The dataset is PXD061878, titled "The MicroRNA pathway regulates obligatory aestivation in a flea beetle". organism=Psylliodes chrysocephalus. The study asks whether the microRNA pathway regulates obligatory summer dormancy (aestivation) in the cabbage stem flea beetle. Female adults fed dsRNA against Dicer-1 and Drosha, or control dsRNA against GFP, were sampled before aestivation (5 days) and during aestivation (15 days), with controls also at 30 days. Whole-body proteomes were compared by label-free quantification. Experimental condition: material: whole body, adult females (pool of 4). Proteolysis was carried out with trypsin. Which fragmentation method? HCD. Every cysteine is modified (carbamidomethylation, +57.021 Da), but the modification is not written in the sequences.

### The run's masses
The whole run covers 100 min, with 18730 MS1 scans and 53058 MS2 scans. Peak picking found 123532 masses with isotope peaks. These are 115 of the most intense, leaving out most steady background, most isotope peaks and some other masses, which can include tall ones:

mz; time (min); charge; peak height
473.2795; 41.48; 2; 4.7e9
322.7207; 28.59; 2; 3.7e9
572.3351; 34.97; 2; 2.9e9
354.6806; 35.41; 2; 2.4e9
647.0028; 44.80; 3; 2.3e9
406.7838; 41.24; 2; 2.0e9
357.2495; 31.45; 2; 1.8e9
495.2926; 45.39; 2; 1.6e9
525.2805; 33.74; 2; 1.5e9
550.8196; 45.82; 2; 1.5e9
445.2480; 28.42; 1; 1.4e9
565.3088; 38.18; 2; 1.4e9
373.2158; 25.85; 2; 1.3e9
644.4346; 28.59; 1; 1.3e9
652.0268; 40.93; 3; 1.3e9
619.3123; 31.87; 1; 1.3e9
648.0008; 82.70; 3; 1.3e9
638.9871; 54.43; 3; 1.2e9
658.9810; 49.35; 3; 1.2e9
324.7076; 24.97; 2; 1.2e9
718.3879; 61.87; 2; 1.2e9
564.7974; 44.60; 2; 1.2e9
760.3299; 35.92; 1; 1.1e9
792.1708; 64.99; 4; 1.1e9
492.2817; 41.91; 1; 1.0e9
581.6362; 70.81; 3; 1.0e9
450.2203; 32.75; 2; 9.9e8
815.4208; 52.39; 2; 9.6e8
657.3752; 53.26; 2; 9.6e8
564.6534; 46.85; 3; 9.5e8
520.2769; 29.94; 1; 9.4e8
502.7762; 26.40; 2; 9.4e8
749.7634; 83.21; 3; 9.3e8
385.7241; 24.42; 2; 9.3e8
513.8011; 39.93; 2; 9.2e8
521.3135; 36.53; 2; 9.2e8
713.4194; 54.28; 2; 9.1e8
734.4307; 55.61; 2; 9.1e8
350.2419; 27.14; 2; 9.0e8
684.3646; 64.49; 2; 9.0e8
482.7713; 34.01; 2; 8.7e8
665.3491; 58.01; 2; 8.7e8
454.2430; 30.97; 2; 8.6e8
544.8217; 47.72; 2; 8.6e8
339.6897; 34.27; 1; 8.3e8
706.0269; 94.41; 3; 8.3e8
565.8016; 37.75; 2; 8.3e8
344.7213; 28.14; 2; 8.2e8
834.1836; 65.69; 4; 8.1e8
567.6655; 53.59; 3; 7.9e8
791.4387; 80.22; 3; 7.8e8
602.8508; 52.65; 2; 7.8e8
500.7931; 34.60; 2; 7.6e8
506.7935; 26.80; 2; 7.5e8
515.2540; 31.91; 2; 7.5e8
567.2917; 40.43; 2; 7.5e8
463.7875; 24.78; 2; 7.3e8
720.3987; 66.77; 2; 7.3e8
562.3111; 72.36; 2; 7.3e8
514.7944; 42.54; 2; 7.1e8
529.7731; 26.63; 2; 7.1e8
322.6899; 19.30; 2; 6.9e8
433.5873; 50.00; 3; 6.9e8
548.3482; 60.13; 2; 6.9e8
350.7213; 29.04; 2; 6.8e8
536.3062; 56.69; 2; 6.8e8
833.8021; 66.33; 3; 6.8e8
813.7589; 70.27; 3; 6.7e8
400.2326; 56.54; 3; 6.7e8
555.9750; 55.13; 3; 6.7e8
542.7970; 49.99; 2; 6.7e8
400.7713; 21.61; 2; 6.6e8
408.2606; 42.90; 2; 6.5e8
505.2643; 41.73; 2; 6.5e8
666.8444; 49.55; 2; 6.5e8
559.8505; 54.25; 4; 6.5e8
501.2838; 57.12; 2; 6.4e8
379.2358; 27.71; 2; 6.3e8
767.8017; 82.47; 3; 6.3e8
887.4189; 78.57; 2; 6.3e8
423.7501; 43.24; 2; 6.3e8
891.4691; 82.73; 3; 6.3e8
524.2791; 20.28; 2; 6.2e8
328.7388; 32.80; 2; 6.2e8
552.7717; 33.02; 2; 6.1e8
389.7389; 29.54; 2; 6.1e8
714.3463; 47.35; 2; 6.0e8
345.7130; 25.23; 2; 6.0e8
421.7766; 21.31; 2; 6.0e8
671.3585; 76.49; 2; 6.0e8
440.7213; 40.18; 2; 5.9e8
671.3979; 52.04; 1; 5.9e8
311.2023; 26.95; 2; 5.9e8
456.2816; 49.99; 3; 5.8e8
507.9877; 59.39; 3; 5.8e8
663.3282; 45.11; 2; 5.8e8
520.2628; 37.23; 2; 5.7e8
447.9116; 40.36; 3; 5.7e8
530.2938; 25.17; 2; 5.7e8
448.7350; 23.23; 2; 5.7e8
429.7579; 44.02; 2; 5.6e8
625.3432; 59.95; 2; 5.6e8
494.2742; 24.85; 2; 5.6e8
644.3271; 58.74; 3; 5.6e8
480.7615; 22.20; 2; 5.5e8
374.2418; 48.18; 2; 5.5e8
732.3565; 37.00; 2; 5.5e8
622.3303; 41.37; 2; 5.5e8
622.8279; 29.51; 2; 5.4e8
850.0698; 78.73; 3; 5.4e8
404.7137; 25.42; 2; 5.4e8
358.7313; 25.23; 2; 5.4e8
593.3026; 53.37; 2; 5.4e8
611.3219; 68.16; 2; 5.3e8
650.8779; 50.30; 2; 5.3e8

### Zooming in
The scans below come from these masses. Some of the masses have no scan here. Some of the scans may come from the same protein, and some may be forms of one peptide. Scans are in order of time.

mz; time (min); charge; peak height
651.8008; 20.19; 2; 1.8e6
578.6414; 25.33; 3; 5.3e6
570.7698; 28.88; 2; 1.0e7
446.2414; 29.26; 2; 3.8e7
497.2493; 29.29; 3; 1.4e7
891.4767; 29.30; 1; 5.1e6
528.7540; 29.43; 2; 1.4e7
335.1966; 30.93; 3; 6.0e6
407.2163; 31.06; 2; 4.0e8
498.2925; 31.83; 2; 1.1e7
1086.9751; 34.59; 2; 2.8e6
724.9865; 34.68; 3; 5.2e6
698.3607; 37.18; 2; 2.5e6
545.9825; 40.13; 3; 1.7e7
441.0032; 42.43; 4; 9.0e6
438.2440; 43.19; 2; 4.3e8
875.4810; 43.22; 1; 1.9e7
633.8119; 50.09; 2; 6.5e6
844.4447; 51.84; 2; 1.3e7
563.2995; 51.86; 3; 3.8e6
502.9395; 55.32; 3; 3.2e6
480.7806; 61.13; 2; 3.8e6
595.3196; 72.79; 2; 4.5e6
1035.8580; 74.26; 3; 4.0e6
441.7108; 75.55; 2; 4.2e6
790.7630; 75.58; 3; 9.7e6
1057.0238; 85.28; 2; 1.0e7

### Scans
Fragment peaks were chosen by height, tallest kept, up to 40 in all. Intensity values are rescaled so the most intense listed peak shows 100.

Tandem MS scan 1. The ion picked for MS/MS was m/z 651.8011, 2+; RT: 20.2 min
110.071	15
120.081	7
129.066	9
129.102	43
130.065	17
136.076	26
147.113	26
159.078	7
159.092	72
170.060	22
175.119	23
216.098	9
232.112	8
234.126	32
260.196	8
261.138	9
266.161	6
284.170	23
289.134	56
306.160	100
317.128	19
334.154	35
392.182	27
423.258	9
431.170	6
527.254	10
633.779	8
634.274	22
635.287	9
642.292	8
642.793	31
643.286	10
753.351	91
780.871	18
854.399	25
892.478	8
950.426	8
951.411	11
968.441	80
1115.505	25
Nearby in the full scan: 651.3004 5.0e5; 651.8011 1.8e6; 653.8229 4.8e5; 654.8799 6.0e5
Ion assignments:
ion	m/z
immonium H	110.07
immonium F	120.08
y1-18	129.10
y1	147.11
immonium W	159.09
int NT	216.10
y2-18	266.16
y2	284.17
a2	306.16
b2	334.15
b3-17	431.17
y4	527.25
p-18^2	642.29
p-18^2+i	642.79
y6	753.35
y7	854.40
y8-18	950.43
y8-17	951.41
y8	968.44
y9	1115.51
Candidates:
1. WFNTPENEHK as its M+1 isotope (very high)
Protein: Enoyl-[acyl-carrier-protein] reductase, mitochondrial (PSYICH_LOCUS12190, A0A9P0D8H7)

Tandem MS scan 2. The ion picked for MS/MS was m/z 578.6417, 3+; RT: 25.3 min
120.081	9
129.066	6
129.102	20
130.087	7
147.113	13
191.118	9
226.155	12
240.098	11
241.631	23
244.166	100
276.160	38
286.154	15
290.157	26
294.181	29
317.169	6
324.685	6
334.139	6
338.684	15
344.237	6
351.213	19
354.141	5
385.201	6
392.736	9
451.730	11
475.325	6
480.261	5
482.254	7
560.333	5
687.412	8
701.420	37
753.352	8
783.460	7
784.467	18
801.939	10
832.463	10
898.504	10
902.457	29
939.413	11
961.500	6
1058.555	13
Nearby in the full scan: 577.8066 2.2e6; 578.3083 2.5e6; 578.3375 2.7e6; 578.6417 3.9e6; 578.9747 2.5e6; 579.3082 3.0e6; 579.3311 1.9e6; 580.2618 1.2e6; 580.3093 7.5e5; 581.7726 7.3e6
Ion assignments:
ion	m/z
y1-18	129.10
y1-17	130.09
y1	147.11
b4^2	241.63
b5^2	290.16
b6^2	338.68
y6^2	351.21
b3	385.20
b8^2	451.73
y4	475.33
b4	482.25
y6	701.42
y14^2	801.94
y7	832.46
b8	902.46
y8	961.50
y9	1058.56
Candidates:
1. MPRPPPPEMPESLKK (very high)
Protein: Phosphate carrier protein, mitochondrial (PSYICH_LOCUS10492, A0A9P0CVK1)

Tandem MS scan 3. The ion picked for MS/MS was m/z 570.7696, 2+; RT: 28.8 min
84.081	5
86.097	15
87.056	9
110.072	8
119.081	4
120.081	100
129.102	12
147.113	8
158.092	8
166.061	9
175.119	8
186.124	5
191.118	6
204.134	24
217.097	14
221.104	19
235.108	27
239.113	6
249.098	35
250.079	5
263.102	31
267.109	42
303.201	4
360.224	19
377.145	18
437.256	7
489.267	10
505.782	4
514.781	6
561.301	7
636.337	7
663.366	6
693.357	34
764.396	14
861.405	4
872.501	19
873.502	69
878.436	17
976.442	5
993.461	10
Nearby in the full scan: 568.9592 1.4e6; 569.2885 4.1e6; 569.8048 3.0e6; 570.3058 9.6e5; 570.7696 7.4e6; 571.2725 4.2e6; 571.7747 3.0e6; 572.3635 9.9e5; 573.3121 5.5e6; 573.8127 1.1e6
Ion assignments:
ion	m/z
immonium K-17	84.08
immonium N	87.06
immonium F	120.08
y1-18	129.10
y1	147.11
y2-18	186.12
y2	204.13
a2	235.11
b2	263.10
y3	303.20
y4	360.22
b3	377.15
y5	489.27
y6	636.34
y7	693.36
y8	764.40
y9-17	861.41
y9	878.44
y10-17	976.44
y10	993.46
Candidates:
1. FDNAGFEGVGK (very high)
Protein: Enoyl-[acyl-carrier-protein] reductase, mitochondrial (PSYICH_LOCUS12190, A0A9P0D8H7)

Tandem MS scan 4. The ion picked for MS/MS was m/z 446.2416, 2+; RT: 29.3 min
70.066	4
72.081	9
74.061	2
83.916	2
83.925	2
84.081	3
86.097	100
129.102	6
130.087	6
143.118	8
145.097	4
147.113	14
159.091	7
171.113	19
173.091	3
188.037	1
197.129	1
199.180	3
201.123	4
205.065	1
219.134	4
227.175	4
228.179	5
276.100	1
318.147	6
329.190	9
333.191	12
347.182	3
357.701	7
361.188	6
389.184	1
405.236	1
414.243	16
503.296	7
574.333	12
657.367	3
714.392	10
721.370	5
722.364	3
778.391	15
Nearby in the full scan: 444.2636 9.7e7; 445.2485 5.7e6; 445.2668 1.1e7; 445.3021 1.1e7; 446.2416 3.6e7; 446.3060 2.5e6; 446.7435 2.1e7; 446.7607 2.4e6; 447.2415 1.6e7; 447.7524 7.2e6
Ion assignments:
ion	m/z
immonium K-17	84.08
immonium L/I	86.10
y1-18	129.10
y1-17	130.09
a2	143.12
y1	147.11
immonium W	159.09
b2	171.11
int GM(+15.99)	205.07
int GM(+15.99)A	276.10
b3	318.15
y6-64^2	329.19
y2	333.19
y6^2	361.19
b4	389.18
p-64^2	414.24
y4	503.30
y5	574.33
y6-64	657.37
y7-64	714.39
y6	721.37
y7	778.39
Candidates:
1. LGM(+15.99)AGLWK (very high)
Protein: Phosphate carrier protein, mitochondrial (PSYICH_LOCUS10492, A0A9P0CVK1)

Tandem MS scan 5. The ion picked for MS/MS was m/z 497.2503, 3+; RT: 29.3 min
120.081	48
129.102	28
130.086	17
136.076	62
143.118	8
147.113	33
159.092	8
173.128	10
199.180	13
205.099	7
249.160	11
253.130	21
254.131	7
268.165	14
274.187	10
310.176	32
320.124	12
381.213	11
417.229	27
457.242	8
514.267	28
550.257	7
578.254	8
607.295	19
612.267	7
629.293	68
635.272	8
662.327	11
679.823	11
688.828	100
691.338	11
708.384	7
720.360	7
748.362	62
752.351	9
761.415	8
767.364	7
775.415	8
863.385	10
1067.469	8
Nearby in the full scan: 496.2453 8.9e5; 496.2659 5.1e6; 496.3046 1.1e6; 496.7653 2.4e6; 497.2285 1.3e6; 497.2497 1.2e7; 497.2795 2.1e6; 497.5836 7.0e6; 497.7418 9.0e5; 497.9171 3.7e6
Ion assignments:
ion	m/z
immonium F	120.08
y1-18	129.10
y1-17	130.09
immonium Y	136.08
y1	147.11
int GF	205.10
a2	249.16
y2	310.18
int N(+0.98)GF	320.12
y3	457.24
y4	514.27
int YREE	578.25
y10^2	607.30
y5-17	612.27
y5	629.29
y11-18^2	679.82
y11^2	688.83
b5	691.34
b6	748.36
Candidates:
1. IYREEGLN(+0.98)GFYK (very high)
Protein: Phosphate carrier protein, mitochondrial (PSYICH_LOCUS10492, A0A9P0CVK1)

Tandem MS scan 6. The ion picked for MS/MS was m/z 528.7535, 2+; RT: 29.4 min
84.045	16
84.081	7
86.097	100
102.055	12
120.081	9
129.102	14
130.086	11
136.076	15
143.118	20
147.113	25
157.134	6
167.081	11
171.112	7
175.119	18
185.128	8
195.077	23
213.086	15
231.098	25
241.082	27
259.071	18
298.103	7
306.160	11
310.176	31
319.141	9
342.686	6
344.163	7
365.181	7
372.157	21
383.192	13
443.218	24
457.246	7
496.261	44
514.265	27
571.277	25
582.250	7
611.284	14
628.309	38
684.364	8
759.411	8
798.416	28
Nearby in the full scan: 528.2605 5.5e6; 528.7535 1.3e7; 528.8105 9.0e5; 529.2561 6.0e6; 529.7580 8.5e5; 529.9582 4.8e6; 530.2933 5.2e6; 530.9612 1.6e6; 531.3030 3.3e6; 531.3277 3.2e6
Compared with scan 5, the neutral mass is about 433.24 Da lighter. Recurring here: scan 5's y1, y2, y3 and y4.
Ion assignments:
ion	m/z
immonium E-18	84.05
immonium K-17	84.08
immonium L/I	86.10
a1	102.06
immonium F	120.08
y1-18	129.10
y1-17	130.09
immonium Y	136.08
int GL-28	143.12
y1	147.11
int GL	171.11
a2	231.10
b2-18	241.08
b3-18	298.10
y2	310.18
int NGF	319.14
y3	457.25
y4	514.27
b6-18	582.25
y5-17	611.28
y5	628.31
y7	798.42
Candidates:
1. EEGLNGFYK (very high)
Protein: Phosphate carrier protein, mitochondrial (PSYICH_LOCUS10492, A0A9P0CVK1)

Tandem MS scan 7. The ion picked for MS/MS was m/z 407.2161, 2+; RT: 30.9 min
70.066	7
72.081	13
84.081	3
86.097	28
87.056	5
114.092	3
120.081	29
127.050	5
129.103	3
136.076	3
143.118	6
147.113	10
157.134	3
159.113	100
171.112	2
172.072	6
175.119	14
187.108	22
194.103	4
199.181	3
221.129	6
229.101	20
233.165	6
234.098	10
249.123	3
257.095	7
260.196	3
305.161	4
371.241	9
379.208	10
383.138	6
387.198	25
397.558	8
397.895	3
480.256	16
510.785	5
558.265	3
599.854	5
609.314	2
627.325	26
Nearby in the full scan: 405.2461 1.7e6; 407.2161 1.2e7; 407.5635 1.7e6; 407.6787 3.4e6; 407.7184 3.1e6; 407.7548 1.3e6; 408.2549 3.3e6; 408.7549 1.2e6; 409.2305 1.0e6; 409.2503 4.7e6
Ion assignments:
ion	m/z
immonium V	72.08
immonium F	120.08
a2	159.11
y1	175.12
b2	187.11
int FT-28	221.13
int FT	249.12
y2-17	305.16
y3	379.21
y4	480.26
y5-18	609.31
y5	627.33
Candidates:
1. SVFTGFR (very high)
Protein: Phosphate carrier protein, mitochondrial (PSYICH_LOCUS10492, A0A9P0CVK1)

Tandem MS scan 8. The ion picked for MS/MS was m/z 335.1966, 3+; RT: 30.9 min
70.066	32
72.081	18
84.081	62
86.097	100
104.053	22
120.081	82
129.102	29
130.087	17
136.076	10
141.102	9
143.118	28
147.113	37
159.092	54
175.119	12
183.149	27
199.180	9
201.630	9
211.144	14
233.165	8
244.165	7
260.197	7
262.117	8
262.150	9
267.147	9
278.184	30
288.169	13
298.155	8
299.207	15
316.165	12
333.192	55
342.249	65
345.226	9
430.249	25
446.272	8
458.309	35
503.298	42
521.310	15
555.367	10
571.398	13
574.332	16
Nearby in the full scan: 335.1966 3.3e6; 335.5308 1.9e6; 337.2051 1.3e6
Against scan 4, this peptide measures about 112.10 Da heavier. Shared peaks include scan 4's y1, y2, y4 and y5. Shifted by that mass: scan 4's b3 to 430.25 (b4 here).
Ion assignments:
ion	m/z
immonium K-17	84.08
immonium L/I	86.10
immonium M	104.05
y1-18	129.10
y1-17	130.09
b3-18^2	141.10
y1	147.11
immonium W	159.09
b3	299.21
y2-17	316.17
y2	333.19
b4	430.25
y3	446.27
y4	503.30
y5	574.33
Candidates:
1. KLGMAGLWK (very high)
Protein: Phosphate carrier protein, mitochondrial (PSYICH_LOCUS10492, A0A9P0CVK1)

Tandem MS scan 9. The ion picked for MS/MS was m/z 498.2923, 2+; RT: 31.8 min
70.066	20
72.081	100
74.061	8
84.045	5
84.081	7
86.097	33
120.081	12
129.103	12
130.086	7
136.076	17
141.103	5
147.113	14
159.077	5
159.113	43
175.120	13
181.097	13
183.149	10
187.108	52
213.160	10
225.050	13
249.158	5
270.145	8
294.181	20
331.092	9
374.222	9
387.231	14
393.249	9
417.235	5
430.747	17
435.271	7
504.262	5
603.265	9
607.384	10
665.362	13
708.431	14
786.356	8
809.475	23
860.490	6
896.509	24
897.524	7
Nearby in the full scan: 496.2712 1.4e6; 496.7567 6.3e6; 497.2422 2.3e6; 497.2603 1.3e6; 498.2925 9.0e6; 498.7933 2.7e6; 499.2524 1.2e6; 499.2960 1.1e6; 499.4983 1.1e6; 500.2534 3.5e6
Ion assignments:
ion	m/z
immonium V	72.08
immonium T	74.06
immonium K-17	84.08
immonium L/I	86.10
immonium F	120.08
y1-18	129.10
y1-17	130.09
y1	147.11
a2	159.11
b2	187.11
int LV	213.16
b3-18	270.15
y2	294.18
y3	393.25
int TTTL	417.24
y5	607.38
y6	708.43
y7	809.48
y8	896.51
Candidates:
1. VSTTTLVFK (very high)
Protein: Enoyl-[acyl-carrier-protein] reductase, mitochondrial (PSYICH_LOCUS12190, A0A9P0D8H7)

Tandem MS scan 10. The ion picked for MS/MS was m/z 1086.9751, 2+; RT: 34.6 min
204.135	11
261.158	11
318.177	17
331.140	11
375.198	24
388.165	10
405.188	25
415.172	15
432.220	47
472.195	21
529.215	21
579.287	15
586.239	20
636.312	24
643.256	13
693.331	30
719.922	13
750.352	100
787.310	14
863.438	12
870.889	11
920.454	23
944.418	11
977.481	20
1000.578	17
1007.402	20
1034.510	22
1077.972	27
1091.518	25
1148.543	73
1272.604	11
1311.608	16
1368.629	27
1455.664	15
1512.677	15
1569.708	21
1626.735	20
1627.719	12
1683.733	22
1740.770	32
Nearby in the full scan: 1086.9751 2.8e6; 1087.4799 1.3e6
Ion assignments:
ion	m/z
y2	204.14
y3	261.16
y4	318.18
y5	375.20
b6-18	415.17
y6	432.22
b7-18	472.20
b8-18	529.22
y7	579.29
b9-18	586.24
y8	636.31
b10-18	643.26
y9	693.33
y10	750.35
b12-18	787.31
y11	863.44
y24^2	870.89
y12	920.45
y25^2	944.42
y13	977.48
b14-18	1007.40
y14	1034.51
p-18^2	1077.97
y15	1091.52
y16	1148.54
y17	1311.61
y18	1368.63
y19	1455.66
y20	1512.68
y21	1569.71
y22	1626.74
y23	1683.73
y24	1740.77
Candidates:
1. GGGGGFGGGGGSGYGGGGGIGGGFGGGGGK (very high)
Protein: Uncharacterized protein (PSYICH_LOCUS6019, A0A9P0CS38)

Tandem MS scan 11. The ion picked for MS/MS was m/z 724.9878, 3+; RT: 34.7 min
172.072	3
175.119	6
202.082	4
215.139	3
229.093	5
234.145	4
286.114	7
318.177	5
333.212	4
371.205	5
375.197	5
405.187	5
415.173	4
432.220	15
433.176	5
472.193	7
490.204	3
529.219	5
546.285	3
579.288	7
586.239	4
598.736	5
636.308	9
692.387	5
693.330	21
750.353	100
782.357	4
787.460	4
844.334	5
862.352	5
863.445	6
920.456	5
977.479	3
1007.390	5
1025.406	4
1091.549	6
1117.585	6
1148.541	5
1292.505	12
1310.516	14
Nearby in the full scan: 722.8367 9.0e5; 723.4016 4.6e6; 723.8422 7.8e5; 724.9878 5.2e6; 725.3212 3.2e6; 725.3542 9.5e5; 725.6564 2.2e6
The same neutral mass as scan 10, in a different charge state and at about the same time. The peaks in common include scan 10's y7, y8, y9, y10, y11, y12, y13 and y16.
Ion assignments:
ion	m/z
b3	172.07
int GGS	202.08
b4	229.09
b5	286.11
y4	318.18
y5	375.20
b6-18	415.17
y6	432.22
b7-18	472.19
b7	490.20
b8-18	529.22
y7	579.29
b9-18	586.24
y8	636.31
y9	693.33
y10	750.35
b13-18	844.33
b13	862.35
y11	863.45
y12	920.46
y13	977.48
b14-18	1007.39
b14	1025.41
y16	1148.54
b19-18	1292.51
b19	1310.52
Candidates:
1. GGGGGFGGGGGSGYGGGGGIGGGFGGGGGK (very high)
Protein: Uncharacterized protein (PSYICH_LOCUS6019, A0A9P0CS38)

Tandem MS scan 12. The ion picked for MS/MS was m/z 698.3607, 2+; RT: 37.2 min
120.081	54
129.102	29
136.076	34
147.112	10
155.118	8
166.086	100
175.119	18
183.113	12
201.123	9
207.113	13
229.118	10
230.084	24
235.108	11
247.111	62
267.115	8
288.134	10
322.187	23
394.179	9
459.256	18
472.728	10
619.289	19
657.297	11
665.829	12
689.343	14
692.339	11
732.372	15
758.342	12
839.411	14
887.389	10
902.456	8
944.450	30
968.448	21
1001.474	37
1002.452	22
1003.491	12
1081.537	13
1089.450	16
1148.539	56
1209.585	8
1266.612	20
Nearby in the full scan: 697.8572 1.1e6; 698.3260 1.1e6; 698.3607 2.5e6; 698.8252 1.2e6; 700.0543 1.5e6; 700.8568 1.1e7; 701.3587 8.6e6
Ion assignments:
ion	m/z
immonium F	120.08
y1	175.12
p-17^2	689.34
y6	692.34
y7	839.41
y8	968.45
y9	1081.54
y11	1209.59
y12	1266.61
Candidates:
1. KGGAIEFGESMLR as its M+1 isotope (very high)
Protein: GRAM domain-containing protein (PSYICH_LOCUS9512, A0A9P0D0W3)

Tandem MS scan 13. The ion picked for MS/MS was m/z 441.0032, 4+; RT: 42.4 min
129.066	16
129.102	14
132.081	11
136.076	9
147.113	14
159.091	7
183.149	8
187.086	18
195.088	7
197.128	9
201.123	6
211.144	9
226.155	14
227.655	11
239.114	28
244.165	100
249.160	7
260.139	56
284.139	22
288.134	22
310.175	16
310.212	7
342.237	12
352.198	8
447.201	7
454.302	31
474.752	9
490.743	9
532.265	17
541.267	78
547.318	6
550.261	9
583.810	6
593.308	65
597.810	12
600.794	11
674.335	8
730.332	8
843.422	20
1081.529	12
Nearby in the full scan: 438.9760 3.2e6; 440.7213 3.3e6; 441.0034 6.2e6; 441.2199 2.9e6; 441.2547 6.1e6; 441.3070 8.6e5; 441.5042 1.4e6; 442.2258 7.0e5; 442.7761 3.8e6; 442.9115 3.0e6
Ion assignments:
ion	m/z
y1-18	129.10
y1	147.11
int LP-28	183.15
int LP	211.14
y2-18	226.16
y4^2	227.66
b2	239.11
y2	244.17
b3	352.20
y4	454.30
b8-18^2	474.75
b9-18^2	532.27
b9^2	541.27
b10^2	597.81
b9	1081.53
Candidates:
1. THLTIREDDILPLPK (very high)
Protein: Enoyl-[acyl-carrier-protein] reductase, mitochondrial (PSYICH_LOCUS12190, A0A9P0D8H7)

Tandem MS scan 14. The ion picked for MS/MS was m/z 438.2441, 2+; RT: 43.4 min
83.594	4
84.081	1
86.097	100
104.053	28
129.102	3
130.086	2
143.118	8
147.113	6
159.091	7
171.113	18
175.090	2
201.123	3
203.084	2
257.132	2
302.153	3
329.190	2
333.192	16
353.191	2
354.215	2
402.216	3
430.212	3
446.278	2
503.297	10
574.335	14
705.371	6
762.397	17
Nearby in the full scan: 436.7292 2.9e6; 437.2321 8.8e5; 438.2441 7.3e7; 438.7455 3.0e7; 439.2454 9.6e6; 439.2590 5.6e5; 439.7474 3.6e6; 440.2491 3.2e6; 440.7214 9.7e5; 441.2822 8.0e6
Compared with scan 4, this peptide measures about 16.00 Da lighter. Recurring here: scan 4's b2, y1, y2, y4 and y5. Moved by the same mass, divided by the ion's charge: scan 4's b3 to 302.15, y6 to 705.37, y6^2 to 353.19, y7 to 762.40.
Ion assignments:
ion	m/z
immonium K-17	84.08
immonium L/I	86.10
immonium M	104.05
y1-18	129.10
y1-17	130.09
a2	143.12
y1	147.11
immonium W	159.09
b2	171.11
int MA-28	175.09
int MA	203.08
b3	302.15
y2	333.19
y6^2	353.19
a5	402.22
b5	430.21
y3	446.28
y4	503.30
y5	574.34
y6	705.37
y7	762.40
Candidates:
1. LGMAGLWK (very high)
Protein: Phosphate carrier protein, mitochondrial (PSYICH_LOCUS10492, A0A9P0CVK1)

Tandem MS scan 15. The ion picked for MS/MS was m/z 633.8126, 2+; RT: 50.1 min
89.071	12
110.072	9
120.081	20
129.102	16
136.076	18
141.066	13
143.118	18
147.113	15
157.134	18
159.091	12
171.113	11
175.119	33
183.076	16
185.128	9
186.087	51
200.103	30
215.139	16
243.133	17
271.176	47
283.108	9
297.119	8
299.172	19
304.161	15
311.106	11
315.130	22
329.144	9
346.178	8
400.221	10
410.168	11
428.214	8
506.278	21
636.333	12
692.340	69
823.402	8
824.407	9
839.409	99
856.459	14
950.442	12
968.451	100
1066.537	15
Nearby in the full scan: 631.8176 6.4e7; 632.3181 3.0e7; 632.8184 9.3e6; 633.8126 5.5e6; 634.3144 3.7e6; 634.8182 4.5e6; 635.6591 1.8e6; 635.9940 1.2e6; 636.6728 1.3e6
Ion assignments:
ion	m/z
immonium F	120.08
int AI-28	157.13
y1	175.12
int AI	185.13
b3	186.09
int IE-28	215.14
int IE	243.13
y2-17	271.18
b4	299.17
a5	400.22
b5	428.21
y4	506.28
y6	692.34
y7	839.41
y8-18	950.44
y8	968.45
Candidates:
1. GGAIEFGESMLR (very high)
Protein: GRAM domain-containing protein (PSYICH_LOCUS9512, A0A9P0D0W3)

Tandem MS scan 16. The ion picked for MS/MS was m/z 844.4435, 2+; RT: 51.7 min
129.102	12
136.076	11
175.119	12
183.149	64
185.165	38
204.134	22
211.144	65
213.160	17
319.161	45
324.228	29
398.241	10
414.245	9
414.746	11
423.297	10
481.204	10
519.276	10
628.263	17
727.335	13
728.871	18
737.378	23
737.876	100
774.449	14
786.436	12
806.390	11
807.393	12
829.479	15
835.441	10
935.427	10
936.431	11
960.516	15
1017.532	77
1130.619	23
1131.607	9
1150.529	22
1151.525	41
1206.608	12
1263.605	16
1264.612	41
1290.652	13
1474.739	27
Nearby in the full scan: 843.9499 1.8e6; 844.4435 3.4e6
Ion assignments:
ion	m/z
y1	175.12
b4	398.24
y7	774.45
p-18^2	835.44
y9	960.52
y10	1017.53
y11	1130.62
y12	1290.65
Candidates:
1. LGLNCIGGESANTILR (high)
Protein: Enoyl-[acyl-carrier-protein] reductase, mitochondrial (PSYICH_LOCUS12190, A0A9P0D8H7)

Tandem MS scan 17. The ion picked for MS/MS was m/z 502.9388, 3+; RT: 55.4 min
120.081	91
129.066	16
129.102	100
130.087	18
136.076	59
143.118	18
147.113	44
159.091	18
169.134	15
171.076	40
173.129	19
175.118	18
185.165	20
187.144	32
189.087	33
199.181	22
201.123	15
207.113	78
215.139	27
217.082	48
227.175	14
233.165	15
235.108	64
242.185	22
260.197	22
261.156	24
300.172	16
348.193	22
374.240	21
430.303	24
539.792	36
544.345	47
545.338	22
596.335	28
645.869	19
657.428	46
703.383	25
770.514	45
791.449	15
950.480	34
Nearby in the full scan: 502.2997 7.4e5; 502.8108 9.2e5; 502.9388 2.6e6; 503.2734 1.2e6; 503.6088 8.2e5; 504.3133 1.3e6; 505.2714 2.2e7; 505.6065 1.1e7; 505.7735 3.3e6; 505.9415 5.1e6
Ion assignments:
ion	m/z
immonium F	120.08
y1-18	129.10
y1-17	130.09
y1	147.11
y3^2	187.14
a2	189.09
b2	217.08
y2-18	242.19
y2	260.20
y4	430.30
y9^2	539.79
y10^2	596.34
y11^2	645.87
y12^2	703.38
y8	950.48
Candidates:
1. TDVLKEEFDGLLK (very high)
Protein: CHK kinase-like domain-containing protein (PSYICH_LOCUS7829, A0A9P0GEH3)

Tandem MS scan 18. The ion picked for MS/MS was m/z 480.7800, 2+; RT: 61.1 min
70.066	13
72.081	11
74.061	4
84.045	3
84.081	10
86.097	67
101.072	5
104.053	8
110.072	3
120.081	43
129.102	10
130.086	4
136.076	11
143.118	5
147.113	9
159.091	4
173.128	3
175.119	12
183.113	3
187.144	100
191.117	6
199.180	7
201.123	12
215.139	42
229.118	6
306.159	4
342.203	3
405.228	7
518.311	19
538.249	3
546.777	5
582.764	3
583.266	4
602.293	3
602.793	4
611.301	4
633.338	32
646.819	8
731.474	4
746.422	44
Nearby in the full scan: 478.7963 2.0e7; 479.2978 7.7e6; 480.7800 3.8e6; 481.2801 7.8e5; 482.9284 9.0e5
Ion assignments:
ion	m/z
immonium V	72.08
a1	74.06
immonium L/I	86.10
immonium M	104.05
y1	175.12
a2	187.14
int ID-28	201.12
b2	215.14
int ID	229.12
y2	306.16
int LID	342.20
y3	405.23
y4	518.31
y5	633.34
y6	746.42
Candidates:
1. TLIDLVMR (very high)
Protein: Enoyl-[acyl-carrier-protein] reductase, mitochondrial (PSYICH_LOCUS12190, A0A9P0D8H7)

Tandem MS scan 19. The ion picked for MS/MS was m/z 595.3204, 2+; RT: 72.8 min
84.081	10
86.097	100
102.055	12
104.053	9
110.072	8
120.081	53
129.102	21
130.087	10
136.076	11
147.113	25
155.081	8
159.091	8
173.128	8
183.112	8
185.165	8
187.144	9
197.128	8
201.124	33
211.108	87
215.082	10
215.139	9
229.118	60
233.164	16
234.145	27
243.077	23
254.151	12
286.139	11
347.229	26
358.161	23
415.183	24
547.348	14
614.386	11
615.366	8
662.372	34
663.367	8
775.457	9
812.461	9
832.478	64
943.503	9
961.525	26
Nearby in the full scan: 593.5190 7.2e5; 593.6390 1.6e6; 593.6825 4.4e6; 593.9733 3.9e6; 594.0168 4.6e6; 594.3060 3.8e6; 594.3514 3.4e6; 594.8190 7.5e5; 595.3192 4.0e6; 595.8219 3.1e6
Ion assignments:
ion	m/z
immonium K-17	84.08
immonium L/I	86.10
a1	102.06
y1-18	129.10
y1-17	130.09
y1	147.11
a2	201.12
b2-18	211.11
b2	229.12
y2	234.15
int VEG	286.14
y3	347.23
b3	358.16
b4	415.18
y5	547.35
y6	662.37
y7	775.46
y8	832.48
y9-18	943.50
y9	961.53
Candidates:
1. (+42.01)-SVEGIDSILSK (very high)
Protein: CHK kinase-like domain-containing protein (PSYICH_LOCUS7829, A0A9P0GEH3)

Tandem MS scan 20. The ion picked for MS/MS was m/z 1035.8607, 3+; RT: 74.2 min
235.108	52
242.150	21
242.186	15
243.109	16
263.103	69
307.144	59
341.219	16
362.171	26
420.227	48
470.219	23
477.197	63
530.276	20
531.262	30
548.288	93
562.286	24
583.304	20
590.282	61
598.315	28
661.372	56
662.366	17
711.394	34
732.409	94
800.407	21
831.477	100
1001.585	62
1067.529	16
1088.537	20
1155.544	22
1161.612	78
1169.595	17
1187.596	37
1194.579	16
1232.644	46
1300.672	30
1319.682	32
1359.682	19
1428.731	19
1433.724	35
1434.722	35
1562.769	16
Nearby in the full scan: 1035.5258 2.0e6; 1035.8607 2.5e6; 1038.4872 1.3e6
Ion assignments:
ion	m/z
a2	235.11
int LQ	242.15
int LK	242.19
int QN	243.11
b2	263.10
y2	307.14
int VLQ	341.22
b3	362.17
y3	420.23
b4	477.20
y4-18	530.28
y4-17	531.26
y4	548.29
a5	562.29
b5	590.28
y5	661.37
y6	732.41
b15^2	800.41
y7	831.48
y9	1001.59
b10	1088.54
y10	1161.61
b11-18	1169.60
b11	1187.60
y11	1232.64
b12	1300.67
y12	1319.68
b13	1428.73
y13	1433.72
y13+i	1434.72
Candidates:
1. DFVDLKPGDTVLQNGANSACGIVAIQLCK as its M+2 isotope (high)
Protein: Enoyl-[acyl-carrier-protein] reductase, mitochondrial (PSYICH_LOCUS12190, A0A9P0D8H7)

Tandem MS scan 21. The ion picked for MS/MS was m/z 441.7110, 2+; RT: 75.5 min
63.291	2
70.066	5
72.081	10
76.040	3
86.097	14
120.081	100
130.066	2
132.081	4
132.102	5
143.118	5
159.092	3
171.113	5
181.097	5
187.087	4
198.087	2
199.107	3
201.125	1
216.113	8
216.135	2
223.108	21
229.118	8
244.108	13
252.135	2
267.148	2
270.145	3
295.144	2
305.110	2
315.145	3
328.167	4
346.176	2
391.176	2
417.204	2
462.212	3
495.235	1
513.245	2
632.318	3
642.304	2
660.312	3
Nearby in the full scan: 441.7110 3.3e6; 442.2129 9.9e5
Ion assignments:
ion	m/z
immonium P	70.07
y1	76.04
immonium F	120.08
immonium W	159.09
int PT-28	171.11
int PT-18	181.10
int PT	199.11
a2	216.11
y2	223.11
b2	244.11
int APT-18	252.14
int FF-28	267.15
int APT	270.15
int FF	295.14
b3	315.15
int PTF-18	328.17
int PTF	346.18
b5-18	495.24
b5	513.25
a6	632.32
b6-18	642.30
b6	660.31
Candidates:
1. GWAPTFFG (very high)
Protein: Phosphate carrier protein, mitochondrial (PSYICH_LOCUS10492, A0A9P0CVK1)

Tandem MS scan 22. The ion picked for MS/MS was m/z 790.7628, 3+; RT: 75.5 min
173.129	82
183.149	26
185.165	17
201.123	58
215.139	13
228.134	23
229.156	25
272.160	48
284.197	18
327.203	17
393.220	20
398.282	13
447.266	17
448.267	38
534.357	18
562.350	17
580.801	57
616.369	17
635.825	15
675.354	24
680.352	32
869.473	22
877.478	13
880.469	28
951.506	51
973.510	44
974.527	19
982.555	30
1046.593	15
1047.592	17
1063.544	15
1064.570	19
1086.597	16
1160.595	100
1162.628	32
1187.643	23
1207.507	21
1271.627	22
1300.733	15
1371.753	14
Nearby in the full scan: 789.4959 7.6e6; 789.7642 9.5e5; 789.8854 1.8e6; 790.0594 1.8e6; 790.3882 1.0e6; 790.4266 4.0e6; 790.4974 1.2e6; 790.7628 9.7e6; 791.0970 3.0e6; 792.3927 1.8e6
Ion assignments:
ion	m/z
a2	185.17
b3	327.20
y11^2	580.80
y6	616.37
y12-18^2	635.83
b8	869.47
y8	877.48
b9	982.56
y10	1063.54
y11	1160.60
y12-17	1271.63
Candidates:
1. VLNVEVTNLVQPGENFGGELLK as its M+1 isotope (moderate)
2. VLNVEVTNLVEPGENFGGELLK (very low)

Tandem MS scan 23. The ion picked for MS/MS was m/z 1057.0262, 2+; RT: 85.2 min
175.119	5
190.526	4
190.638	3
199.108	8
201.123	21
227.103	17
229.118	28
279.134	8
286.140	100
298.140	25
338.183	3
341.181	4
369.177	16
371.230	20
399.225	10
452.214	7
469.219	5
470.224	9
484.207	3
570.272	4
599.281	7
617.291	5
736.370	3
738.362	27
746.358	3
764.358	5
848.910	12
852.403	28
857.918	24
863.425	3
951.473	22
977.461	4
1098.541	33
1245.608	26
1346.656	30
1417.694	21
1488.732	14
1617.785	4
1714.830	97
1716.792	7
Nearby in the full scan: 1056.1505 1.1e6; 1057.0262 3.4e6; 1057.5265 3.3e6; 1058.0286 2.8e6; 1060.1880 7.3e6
Ion assignments:
ion	m/z
y1	175.12
int PE-28	199.11
a2	201.12
int PE	227.10
b2	229.12
b3	286.14
int PEA	298.14
y2	338.18
int PEAA	369.18
a4	371.23
b4	399.23
y3	469.22
int PEAAT	470.22
y4	570.27
int PEAATF	617.29
y6	738.36
y15-18^2	848.91
y7	852.40
y15^2	857.92
y8	951.47
y9	1098.54
y10	1245.61
y11	1346.66
y12	1417.69
y13	1488.73
y14	1617.79
y15	1714.83
Candidates:
1. DIGIPEAATFFVNPATMYR (very high)
Protein: Enoyl-[acyl-carrier-protein] reductase, mitochondrial (PSYICH_LOCUS12190, A0A9P0D8H7)

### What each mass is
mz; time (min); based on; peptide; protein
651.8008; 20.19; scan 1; WFNTPENEHK as its M+1 isotope; Enoyl-[acyl-carrier-protein] reductase, mitochondrial (A0A9P0D8H7)
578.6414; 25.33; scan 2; MPRPPPPEMPESLKK; Phosphate carrier protein, mitochondrial (A0A9P0CVK1)
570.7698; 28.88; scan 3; FDNAGFEGVGK; Enoyl-[acyl-carrier-protein] reductase, mitochondrial (A0A9P0D8H7)
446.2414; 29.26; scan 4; LGM(+15.99)AGLWK; Phosphate carrier protein, mitochondrial (A0A9P0CVK1)
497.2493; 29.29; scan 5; IYREEGLN(+0.98)GFYK; Phosphate carrier protein, mitochondrial (A0A9P0CVK1)
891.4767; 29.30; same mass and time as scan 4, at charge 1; LGM(+15.99)AGLWK; Phosphate carrier protein, mitochondrial (A0A9P0CVK1)
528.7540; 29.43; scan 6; EEGLNGFYK; Phosphate carrier protein, mitochondrial (A0A9P0CVK1)
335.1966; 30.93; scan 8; KLGMAGLWK; Phosphate carrier protein, mitochondrial (A0A9P0CVK1)
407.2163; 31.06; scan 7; SVFTGFR; Phosphate carrier protein, mitochondrial (A0A9P0CVK1)
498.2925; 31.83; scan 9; VSTTTLVFK; Enoyl-[acyl-carrier-protein] reductase, mitochondrial (A0A9P0D8H7)
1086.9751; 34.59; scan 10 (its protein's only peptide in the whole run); GGGGGFGGGGGSGYGGGGGIGGGFGGGGGK; Uncharacterized protein (A0A9P0CS38) (rests on one peptide)
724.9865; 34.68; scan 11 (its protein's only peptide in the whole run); GGGGGFGGGGGSGYGGGGGIGGGFGGGGGK; Uncharacterized protein (A0A9P0CS38) (rests on one peptide)
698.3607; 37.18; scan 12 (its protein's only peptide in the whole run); KGGAIEFGESMLR as its M+1 isotope; GRAM domain-containing protein (A0A9P0D0W3) (rests on one peptide)
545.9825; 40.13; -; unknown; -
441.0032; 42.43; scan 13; THLTIREDDILPLPK; Enoyl-[acyl-carrier-protein] reductase, mitochondrial (A0A9P0D8H7)
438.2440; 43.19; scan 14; LGMAGLWK; Phosphate carrier protein, mitochondrial (A0A9P0CVK1)
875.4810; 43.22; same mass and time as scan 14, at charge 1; LGMAGLWK; Phosphate carrier protein, mitochondrial (A0A9P0CVK1)
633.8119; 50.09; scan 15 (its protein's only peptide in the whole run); GGAIEFGESMLR; GRAM domain-containing protein (A0A9P0D0W3) (rests on one peptide)
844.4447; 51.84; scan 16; LGLNCIGGESANTILR; Enoyl-[acyl-carrier-protein] reductase, mitochondrial (A0A9P0D8H7)
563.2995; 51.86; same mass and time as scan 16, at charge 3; LGLNCIGGESANTILR; Enoyl-[acyl-carrier-protein] reductase, mitochondrial (A0A9P0D8H7)
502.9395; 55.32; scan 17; TDVLKEEFDGLLK; CHK kinase-like domain-containing protein (A0A9P0GEH3)
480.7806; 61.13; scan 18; TLIDLVMR; Enoyl-[acyl-carrier-protein] reductase, mitochondrial (A0A9P0D8H7)
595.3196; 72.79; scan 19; (+42.01)-SVEGIDSILSK; CHK kinase-like domain-containing protein (A0A9P0GEH3)
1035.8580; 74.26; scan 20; DFVDLKPGDTVLQNGANSACGIVAIQLCK as its M+2 isotope; Enoyl-[acyl-carrier-protein] reductase, mitochondrial (A0A9P0D8H7)
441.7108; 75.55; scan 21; GWAPTFFG; Phosphate carrier protein, mitochondrial (A0A9P0CVK1)
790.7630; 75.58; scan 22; VLNVEVTNLVQPGENFGGELLK as its M+1 isotope (uncertain); -
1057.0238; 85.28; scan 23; DIGIPEAATFFVNPATMYR; Enoyl-[acyl-carrier-protein] reductase, mitochondrial (A0A9P0D8H7)

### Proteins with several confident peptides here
- Scans 1, 3, 9, 13, 16, 18, 20 and 23: 8 peptides of Enoyl-[acyl-carrier-protein] reductase, mitochondrial (PSYICH_LOCUS12190, A0A9P0D8H7). These scans cover residues 57-67, 95-128, 132-160, 213-228, 249-257, 269-278 and 285-292 of its 337 residues.
- Scans 2, 4, 5, 6, 7, 8, 14 and 21: 7 peptides of Phosphate carrier protein, mitochondrial (PSYICH_LOCUS10492, A0A9P0CVK1). These scans cover residues 98-104, 118-125, 203-214, 301-309 and 338-352 of its 358 residues.
- Scans 12 and 15: 2 peptides of GRAM domain-containing protein (PSYICH_LOCUS9512, A0A9P0D0W3). These scans cover residues 114-126 of its 265 residues.
- Scans 17 and 19: 2 peptides of CHK kinase-like domain-containing protein (PSYICH_LOCUS7829, A0A9P0GEH3). These scans cover residues 2-12 and 296-308 of its 405 residues.